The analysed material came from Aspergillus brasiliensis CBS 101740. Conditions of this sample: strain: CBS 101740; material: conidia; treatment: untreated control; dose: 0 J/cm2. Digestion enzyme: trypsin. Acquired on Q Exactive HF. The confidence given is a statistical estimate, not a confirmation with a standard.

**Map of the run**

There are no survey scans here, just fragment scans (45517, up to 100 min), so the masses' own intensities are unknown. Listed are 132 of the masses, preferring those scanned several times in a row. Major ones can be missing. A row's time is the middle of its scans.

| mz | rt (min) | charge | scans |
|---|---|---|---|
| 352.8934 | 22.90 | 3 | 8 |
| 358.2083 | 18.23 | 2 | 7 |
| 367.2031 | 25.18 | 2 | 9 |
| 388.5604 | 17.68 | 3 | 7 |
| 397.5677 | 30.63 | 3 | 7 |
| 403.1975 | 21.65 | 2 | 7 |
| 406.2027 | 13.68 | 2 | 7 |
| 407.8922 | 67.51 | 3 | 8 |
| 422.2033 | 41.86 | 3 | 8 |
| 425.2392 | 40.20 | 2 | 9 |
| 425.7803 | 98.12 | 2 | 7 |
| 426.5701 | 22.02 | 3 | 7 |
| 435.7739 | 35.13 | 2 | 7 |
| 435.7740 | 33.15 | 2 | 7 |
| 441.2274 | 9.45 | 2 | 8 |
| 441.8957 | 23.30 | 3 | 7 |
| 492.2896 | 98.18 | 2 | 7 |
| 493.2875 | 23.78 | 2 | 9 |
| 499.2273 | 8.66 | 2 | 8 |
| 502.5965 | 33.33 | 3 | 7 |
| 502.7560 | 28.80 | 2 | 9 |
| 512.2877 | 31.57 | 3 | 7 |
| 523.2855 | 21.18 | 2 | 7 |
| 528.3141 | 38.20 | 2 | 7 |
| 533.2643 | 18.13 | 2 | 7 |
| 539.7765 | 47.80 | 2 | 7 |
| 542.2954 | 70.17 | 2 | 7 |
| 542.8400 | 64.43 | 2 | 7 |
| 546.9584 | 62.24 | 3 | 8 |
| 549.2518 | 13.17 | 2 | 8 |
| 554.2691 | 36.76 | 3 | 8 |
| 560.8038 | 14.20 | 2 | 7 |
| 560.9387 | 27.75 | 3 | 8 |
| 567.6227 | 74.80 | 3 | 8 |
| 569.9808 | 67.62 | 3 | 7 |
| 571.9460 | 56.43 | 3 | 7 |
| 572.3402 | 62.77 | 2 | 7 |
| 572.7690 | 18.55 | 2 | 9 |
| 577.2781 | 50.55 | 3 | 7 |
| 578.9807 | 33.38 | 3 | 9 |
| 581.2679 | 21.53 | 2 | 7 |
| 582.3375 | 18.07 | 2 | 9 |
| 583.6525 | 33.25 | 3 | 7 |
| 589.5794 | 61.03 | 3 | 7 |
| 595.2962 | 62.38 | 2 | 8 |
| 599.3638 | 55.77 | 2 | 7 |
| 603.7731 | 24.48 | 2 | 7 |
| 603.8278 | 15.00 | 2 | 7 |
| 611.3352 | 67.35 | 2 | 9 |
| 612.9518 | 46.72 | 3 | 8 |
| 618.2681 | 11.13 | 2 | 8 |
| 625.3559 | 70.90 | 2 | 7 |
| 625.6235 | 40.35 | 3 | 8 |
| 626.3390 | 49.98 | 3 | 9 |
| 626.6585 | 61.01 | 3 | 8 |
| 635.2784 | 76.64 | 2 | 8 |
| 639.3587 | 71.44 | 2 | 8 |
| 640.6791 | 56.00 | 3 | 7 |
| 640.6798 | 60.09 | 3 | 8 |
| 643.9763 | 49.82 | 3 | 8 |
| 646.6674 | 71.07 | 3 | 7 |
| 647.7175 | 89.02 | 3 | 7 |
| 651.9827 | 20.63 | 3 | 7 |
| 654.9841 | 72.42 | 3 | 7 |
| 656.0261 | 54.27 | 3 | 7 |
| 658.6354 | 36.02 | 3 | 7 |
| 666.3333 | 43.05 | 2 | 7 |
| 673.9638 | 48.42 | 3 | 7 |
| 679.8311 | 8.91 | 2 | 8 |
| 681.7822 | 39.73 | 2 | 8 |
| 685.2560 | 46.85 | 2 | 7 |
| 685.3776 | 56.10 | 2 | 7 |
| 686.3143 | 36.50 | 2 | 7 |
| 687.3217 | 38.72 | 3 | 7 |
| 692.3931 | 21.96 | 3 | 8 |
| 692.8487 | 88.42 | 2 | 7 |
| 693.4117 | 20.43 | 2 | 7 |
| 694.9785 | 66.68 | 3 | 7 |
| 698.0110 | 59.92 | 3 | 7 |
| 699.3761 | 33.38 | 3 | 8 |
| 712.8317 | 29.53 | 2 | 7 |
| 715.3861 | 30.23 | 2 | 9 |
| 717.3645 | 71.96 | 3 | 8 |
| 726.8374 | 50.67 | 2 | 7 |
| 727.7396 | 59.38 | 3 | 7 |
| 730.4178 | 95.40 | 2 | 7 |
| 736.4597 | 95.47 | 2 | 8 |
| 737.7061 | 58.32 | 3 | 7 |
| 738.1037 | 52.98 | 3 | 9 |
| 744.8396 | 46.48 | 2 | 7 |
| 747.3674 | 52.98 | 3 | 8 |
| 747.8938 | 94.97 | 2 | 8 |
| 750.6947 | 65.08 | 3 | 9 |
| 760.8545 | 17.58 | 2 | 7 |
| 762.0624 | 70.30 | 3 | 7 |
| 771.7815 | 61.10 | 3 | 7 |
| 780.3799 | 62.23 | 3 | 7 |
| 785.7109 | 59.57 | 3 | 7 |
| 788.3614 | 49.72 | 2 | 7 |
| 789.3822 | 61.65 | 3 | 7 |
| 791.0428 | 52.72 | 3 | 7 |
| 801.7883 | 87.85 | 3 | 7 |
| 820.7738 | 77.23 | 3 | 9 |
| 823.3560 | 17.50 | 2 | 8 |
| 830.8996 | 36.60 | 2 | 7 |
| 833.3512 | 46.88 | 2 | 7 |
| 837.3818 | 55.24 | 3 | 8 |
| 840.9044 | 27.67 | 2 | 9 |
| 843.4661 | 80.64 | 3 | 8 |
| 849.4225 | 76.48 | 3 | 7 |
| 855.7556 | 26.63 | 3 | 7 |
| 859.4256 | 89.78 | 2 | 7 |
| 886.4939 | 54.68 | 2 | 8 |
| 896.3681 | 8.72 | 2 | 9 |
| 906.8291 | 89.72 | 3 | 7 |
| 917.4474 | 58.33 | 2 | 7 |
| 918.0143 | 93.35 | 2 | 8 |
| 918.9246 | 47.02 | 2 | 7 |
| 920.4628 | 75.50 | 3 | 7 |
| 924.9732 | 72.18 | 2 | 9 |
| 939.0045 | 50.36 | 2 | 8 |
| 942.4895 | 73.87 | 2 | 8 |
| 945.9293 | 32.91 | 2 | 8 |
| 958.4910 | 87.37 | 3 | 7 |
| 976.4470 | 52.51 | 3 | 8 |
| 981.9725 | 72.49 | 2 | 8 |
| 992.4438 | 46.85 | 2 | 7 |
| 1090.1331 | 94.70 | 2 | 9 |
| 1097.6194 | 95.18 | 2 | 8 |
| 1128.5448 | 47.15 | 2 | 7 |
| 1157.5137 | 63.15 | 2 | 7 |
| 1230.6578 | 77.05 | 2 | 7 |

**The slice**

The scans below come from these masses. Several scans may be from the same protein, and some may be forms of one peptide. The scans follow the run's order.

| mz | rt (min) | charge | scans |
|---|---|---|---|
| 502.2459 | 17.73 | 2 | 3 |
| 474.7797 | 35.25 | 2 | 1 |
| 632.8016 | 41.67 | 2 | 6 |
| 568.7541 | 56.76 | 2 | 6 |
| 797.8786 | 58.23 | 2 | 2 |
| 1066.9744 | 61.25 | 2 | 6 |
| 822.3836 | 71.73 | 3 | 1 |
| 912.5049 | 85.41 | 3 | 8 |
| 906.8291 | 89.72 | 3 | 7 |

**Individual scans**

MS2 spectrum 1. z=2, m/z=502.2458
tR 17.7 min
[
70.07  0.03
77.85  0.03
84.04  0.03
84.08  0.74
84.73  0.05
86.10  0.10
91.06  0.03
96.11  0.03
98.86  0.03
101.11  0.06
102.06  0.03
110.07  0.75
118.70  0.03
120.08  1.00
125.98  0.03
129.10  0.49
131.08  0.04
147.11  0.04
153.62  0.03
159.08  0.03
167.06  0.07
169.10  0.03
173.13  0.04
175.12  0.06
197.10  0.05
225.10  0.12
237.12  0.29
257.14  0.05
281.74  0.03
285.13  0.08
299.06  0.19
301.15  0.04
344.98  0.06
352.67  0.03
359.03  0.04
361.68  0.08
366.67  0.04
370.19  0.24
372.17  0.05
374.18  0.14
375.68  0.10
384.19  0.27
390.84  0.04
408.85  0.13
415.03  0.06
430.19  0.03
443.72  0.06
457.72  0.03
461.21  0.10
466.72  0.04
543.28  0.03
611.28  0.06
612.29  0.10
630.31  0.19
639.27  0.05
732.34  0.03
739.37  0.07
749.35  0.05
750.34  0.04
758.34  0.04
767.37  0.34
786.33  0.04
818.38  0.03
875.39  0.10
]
Putative IDs: {"KGDEISHFA": "high, 99%"}
Fragment annotation:
imm. E-H2O	84.04
imm. K-NH3	84.08
imm. L/I	86.10
a1	101.11
imm. E	102.06
imm. H	110.07
imm. F	120.08
b2-NH3	169.10
internal SH-CO	197.10
internal SH	225.10
y2	237.12
internal HF-CO	257.14
internal HF	285.13
b3	301.15
internal SHF	372.17
y3	374.18
b7-NH3++	375.68
b7++	384.19
b4	430.19
b8++	457.72
y4	461.21
b5	543.28
b6-H2O	612.29
b6	630.31
a7	739.37
b7-H2O	749.35
b7-NH3	750.34
b7	767.37
y7	818.38
y8	875.39

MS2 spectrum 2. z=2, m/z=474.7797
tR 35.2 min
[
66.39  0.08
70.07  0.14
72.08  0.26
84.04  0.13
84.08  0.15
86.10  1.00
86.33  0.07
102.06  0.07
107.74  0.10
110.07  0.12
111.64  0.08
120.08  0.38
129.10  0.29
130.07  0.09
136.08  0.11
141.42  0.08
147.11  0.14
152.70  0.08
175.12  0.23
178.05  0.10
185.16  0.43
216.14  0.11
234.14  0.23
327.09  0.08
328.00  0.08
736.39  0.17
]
Putative IDs: unassigned

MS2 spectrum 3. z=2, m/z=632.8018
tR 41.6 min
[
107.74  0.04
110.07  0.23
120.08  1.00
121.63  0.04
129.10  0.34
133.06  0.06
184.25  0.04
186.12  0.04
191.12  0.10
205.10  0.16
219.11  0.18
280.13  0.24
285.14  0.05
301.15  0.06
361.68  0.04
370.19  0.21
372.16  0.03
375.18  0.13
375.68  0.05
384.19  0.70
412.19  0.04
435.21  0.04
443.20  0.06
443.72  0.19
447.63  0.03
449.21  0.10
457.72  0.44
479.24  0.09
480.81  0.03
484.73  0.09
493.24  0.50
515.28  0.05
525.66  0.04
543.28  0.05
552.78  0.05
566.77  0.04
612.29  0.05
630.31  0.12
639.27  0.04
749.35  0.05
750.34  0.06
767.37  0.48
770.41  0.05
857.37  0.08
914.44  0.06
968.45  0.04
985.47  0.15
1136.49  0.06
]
Relative to scan 1, this peptide measures about 261.11 Da heavier. Recurring here: scan 1's b3, b5, b6, b7, b7++ and b8++. Shifted by that mass: scan 1's y8 to 1136.49 (y11 here).
Putative IDs: {"KGDEISHFAFGG": "high, 99%"}
Fragment annotation:
imm. H	110.07
imm. F	120.08
y2	133.06
b2	186.12
internal FA-CO	191.12
internal FG	205.10
internal FA	219.11
y3	280.13
internal HF	285.14
b3	301.15
internal SHF	372.16
b7-H2O++	375.18
b7-NH3++	375.68
b7++	384.19
b4-H2O	412.19
internal SHFA	443.20
b8-NH3++	449.21
b8++	457.72
b9-NH3++	484.73
b9++	493.24
a5	515.28
b5	543.28
b10++	566.77
b6-H2O	612.29
b6	630.31
b7-NH3	750.34
b7	767.37
b8	914.44
b9-NH3	968.45
b9	985.47
y11	1136.49

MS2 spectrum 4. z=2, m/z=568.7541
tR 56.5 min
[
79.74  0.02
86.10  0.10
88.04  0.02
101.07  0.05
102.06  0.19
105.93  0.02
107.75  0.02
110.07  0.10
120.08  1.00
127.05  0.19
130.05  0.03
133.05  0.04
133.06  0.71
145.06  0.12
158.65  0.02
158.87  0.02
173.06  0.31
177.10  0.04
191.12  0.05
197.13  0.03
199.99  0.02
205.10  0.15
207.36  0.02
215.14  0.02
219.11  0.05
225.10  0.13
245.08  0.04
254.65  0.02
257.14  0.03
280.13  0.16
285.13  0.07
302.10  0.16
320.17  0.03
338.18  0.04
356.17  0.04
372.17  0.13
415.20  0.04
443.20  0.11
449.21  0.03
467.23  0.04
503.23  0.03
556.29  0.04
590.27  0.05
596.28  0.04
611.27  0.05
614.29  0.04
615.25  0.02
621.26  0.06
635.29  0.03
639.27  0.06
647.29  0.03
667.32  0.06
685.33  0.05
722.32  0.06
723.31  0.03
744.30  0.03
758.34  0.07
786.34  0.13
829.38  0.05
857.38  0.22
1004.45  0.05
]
Against scan 3, this peptide measures about 128.10 Da lighter. The peaks in common include that scan's y2 and y3. Moved by the same mass: that scan's b3 to 173.06 (b2 here), b7 to 639.27 (b6 here), b8 to 786.34 (b7 here), b9 to 857.38 (b8 here).
Putative IDs: {"GDEISHFAFGG": "high, 99%"}
Fragment annotation:
imm. L/I	86.10
imm. D	88.04
imm. E	102.06
imm. H	110.07
imm. F	120.08
y2	133.06
a2	145.06
b2	173.06
internal FG-CO	177.10
internal FA-CO	191.12
internal FG	205.10
internal FA	219.11
internal SH	225.10
internal DE	245.08
internal HF-CO	257.14
y3	280.13
internal HF	285.13
b3	302.10
internal ISH-H2O	320.17
internal ISH	338.18
internal HFA	356.17
internal SHF	372.17
internal SHFA	443.20
internal EISH	467.23
a6	611.27
b6-H2O	621.26
y6	635.29
b6	639.27
y7	722.32
a7	758.34
b7	786.34
a8	829.38
b8	857.38
b9	1004.45

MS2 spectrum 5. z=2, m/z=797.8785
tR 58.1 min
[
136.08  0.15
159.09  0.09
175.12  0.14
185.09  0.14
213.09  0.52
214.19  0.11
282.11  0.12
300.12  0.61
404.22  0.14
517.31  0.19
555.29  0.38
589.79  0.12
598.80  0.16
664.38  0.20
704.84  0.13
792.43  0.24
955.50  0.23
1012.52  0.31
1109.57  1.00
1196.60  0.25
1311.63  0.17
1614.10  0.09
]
Putative IDs: {"DAPDSPGYQFLQTR": "high, 99%"}
Fragment annotation:
imm. Y	136.08
y1	175.12
internal SP	185.09
internal PD	213.09
internal PDS-H2O	282.11
internal PDS	300.12
y3	404.22
y4	517.31
y9++	555.29
y10-H2O++	589.79
y10++	598.80
y5	664.38
y12++	704.84
y6	792.43
y7	955.50
y8	1012.52
y9	1109.57
y10	1196.60
y11	1311.63

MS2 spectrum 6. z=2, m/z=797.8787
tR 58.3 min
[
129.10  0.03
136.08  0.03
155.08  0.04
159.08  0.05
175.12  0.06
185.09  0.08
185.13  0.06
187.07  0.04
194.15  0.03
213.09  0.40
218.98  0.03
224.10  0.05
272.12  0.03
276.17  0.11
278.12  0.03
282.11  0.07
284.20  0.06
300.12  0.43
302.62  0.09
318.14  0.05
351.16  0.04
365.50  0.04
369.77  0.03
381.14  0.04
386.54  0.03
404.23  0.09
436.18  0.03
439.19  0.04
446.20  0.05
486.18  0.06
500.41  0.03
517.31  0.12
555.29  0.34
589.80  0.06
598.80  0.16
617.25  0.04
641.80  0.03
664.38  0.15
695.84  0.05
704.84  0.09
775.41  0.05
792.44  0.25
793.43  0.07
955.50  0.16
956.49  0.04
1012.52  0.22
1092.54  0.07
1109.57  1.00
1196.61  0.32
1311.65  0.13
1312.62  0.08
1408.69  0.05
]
Same precursor as scan 5 and at about the same time. Recurring here: that scan's y7, y8, y9, y9++, y10, y10++, y11 and y12++.
Putative IDs: {"DAPDSPGYQFLQTR": "high, 99%"}
Fragment annotation:
imm. Y	136.08
internal PG	155.08
a2	159.08
y1	175.12
internal SP	185.09
b2	187.07
internal PD	213.09
y2	276.17
internal PDS-H2O	282.11
internal PDS	300.12
internal PGY	318.14
b4-H2O	381.14
y3	404.23
internal PGYQ	446.20
b5	486.18
y4	517.31
y9++	555.29
y10-H2O++	589.80
y10++	598.80
internal PDSPGY	617.25
y5	664.38
y12-H2O++	695.84
y12++	704.84
y6-NH3	775.41
y6	792.44
y7	955.50
y8	1012.52
y9-NH3	1092.54
y9	1109.57
y10	1196.61
y11	1311.65
y12	1408.69

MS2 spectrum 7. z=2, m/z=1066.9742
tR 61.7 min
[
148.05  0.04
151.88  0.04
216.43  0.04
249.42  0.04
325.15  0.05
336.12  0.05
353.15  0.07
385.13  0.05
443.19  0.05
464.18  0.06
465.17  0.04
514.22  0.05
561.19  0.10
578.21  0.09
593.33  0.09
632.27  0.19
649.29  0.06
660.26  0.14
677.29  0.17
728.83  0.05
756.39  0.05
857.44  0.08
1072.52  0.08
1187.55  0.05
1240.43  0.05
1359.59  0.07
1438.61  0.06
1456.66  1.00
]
Putative IDs: no confident match

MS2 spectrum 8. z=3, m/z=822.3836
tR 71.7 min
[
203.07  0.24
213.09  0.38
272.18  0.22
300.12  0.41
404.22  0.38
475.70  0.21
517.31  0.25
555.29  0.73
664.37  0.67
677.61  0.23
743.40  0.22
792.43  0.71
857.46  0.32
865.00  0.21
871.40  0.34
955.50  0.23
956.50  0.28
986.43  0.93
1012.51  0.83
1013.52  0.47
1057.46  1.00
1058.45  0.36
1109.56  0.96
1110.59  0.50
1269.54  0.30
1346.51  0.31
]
Against scan 6, this peptide measures about 870.39 Da heavier. Shared peaks include scan 6's y3, y4, y5, y6, y7, y8, y9 and y9++. Moved by the same mass: that scan's b2 to 1057.46 (b10 here).
Putative IDs: {"DPSGFH[+15.9949]TLDAPDSPGYQFLQTR": "medium, 65%"}
Fragment annotation:
internal DS	203.07
b2	213.09
b3	300.12
y3	404.22
y4	517.31
y9++	555.29
y5	664.37
y6	792.43
b8	871.40
y7	955.50
b9	986.43
y8	1012.51
b10	1057.46
y9	1109.56
b12	1269.54

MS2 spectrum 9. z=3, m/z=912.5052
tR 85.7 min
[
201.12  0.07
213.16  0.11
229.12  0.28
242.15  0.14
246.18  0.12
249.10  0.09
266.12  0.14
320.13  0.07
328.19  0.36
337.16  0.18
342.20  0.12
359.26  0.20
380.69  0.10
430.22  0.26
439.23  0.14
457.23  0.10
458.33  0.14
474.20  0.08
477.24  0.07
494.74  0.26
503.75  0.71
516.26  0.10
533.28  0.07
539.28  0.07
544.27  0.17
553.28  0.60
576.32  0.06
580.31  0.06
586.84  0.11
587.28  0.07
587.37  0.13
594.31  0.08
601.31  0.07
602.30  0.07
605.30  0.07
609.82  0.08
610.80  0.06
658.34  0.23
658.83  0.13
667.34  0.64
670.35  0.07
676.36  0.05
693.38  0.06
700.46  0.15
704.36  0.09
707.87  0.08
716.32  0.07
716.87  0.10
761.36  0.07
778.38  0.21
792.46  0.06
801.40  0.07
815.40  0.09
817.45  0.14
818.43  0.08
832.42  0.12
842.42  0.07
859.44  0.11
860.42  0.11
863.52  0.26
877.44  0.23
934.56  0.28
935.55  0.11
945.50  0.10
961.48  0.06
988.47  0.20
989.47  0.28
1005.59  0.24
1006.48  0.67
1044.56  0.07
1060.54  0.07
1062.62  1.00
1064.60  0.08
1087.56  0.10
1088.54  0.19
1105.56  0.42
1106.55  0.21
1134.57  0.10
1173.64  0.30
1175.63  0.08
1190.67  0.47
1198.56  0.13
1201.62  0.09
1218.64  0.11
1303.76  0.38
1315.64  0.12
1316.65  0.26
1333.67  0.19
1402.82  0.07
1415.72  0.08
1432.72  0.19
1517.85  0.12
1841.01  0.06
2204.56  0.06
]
Putative IDs: {"QHAPVSGTVEVIDVIQGAAYLEVLVK": "high, 99%"}
Fragment annotation:
internal TV	201.12
internal VI	213.16
internal VE	229.12
internal IQ	242.15
y2	246.18
b2-NH3	249.10
b2	266.12
b3-NH3	320.13
internal VEV	328.19
b3	337.16
internal EVI	342.20
y3	359.26
b8-H2O++	380.69
b9-H2O++	430.22
b9++	439.23
internal EVID	457.23
y4	458.33
b10-H2O++	494.74
b10++	503.75
b5-NH3	516.26
b5	533.28
b11-H2O++	544.27
b11++	553.28
y11-H2O++	586.84
y5	587.37
b12-NH3++	601.31
b6-H2O	602.30
b12++	609.82
b13-H2O++	658.34
b13-NH3++	658.83
b13++	667.34
y6	700.46
b14-H2O++	707.87
b14++	716.87
b8-NH3	761.36
b8	778.38
b9-H2O	859.44
b9-NH3	860.42
y7	863.52
b9	877.44
y8	934.56
b10-H2O	988.47
b10-NH3	989.47
y9	1005.59
b10	1006.48
y10	1062.62
b11-H2O	1087.56
b11-NH3	1088.54
b11	1105.56
y11-NH3	1173.64
y11	1190.67
b12-NH3	1201.62
b12	1218.64
y12	1303.76
b13-H2O	1315.64
b13-NH3	1316.65
b13	1333.67
y13	1402.82
b14-NH3	1415.72
b14	1432.72
y14	1517.85
y17-H2O	1841.01

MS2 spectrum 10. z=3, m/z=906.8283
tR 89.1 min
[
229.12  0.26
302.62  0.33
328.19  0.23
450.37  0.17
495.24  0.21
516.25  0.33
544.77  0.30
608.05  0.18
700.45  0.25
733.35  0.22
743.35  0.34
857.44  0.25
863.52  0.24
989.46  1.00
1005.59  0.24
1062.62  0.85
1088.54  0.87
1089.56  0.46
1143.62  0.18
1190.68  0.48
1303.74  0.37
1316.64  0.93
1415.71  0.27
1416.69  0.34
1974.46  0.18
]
Relative to scan 9, this peptide measures about 17.03 Da lighter. Recurring here: scan 9's y6, y7, y9, y10 and y11. Shifted by that mass, divided by the ion's charge: that scan's b5 to 516.25, b10 to 989.46, b10++ to 495.24, b11 to 1088.54, b11++ to 544.77.
Putative IDs: {"[-17.0265]-QHAPVSGTVEVIDVIQGAAYLEVLVK": "fairly high, 90%"}
Fragment annotation:
internal VE	229.12
internal VEV	328.19
b10++	495.24
b5	516.25
b11++	544.77
y6	700.45
b17++	857.44
y7	863.52
b10	989.46
y9	1005.59
y10	1062.62
b11	1088.54
y11	1190.68
b13	1316.64
b14	1415.71

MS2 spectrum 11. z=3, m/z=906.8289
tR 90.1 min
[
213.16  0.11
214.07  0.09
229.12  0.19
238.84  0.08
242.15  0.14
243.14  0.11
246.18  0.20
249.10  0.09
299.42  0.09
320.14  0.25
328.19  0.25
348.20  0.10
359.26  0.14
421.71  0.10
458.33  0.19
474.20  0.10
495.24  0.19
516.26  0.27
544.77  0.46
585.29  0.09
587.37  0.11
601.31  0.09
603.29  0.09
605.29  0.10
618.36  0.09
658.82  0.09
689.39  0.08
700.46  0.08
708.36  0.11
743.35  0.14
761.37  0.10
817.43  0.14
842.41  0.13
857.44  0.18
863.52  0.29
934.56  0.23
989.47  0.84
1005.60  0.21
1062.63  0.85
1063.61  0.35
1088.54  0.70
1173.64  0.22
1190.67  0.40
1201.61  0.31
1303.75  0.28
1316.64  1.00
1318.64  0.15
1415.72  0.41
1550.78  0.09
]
The same precursor as scan 10. Shared peaks include that scan's b13, b14, b17++, y6, y7, y9, y10 and y11.
Putative IDs: {"[-17.0265]-QHAPVSGTVEVIDVIQGAAYLEVLVK": "high, 99%"}
Fragment annotation:
internal VI	213.16
internal VE	229.12
internal IQ	242.15
internal LE	243.14
y2	246.18
b2	249.10
b3	320.14
internal VEV	328.19
y3	359.26
b9-H2O++	421.71
y4	458.33
b10++	495.24
b5	516.26
b11++	544.77
b6-H2O	585.29
y5	587.37
b12++	601.31
b6	603.29
b13++	658.82
y6	700.46
b14++	708.36
b8-H2O	743.35
b8	761.37
b9-H2O	842.41
b17++	857.44
y7	863.52
y8	934.56
b10	989.47
y9	1005.60
y10	1062.63
b11	1088.54
y11-NH3	1173.64
y11	1190.67
b12	1201.61
y12	1303.75
b13	1316.64
b14	1415.72

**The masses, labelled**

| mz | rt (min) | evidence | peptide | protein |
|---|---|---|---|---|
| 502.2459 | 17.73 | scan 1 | KGDEISHFA | Phosphatidylserine decarboxylase (A0A1L9U396) |
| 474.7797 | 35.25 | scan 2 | no label | - |
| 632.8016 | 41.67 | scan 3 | KGDEISHFAFGG | Phosphatidylserine decarboxylase (A0A1L9U396) |
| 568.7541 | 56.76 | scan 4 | GDEISHFAFGG | Phosphatidylserine decarboxylase (A0A1L9U396) |
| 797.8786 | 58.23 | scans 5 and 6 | DAPDSPGYQFLQTR | Phosphatidylserine decarboxylase (A0A1L9U396) |
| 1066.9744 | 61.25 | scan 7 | no label | - |
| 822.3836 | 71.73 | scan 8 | DPSGFH[+15.9949]TLDAPDSPGYQFLQTR (uncertain) | Phosphatidylserine decarboxylase (A0A1L9U396), if the peptide is right |
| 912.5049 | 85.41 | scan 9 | QHAPVSGTVEVIDVIQGAAYLEVLVK | Phosphatidylserine decarboxylase (A0A1L9U396) |
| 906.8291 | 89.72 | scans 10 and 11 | [-17.0265]-QHAPVSGTVEVIDVIQGAAYLEVLVK | Phosphatidylserine decarboxylase (A0A1L9U396) |

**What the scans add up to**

- Scans 1, 3, 4, 5, 6, 9, 10 and 11: 5 peptides of Phosphatidylserine decarboxylase (ASPBRDRAFT_49221, A0A1L9U396). These scans cover residues 263-288, 318-331 and 370-381 of its 437 residues. Scan 8 may belong here too.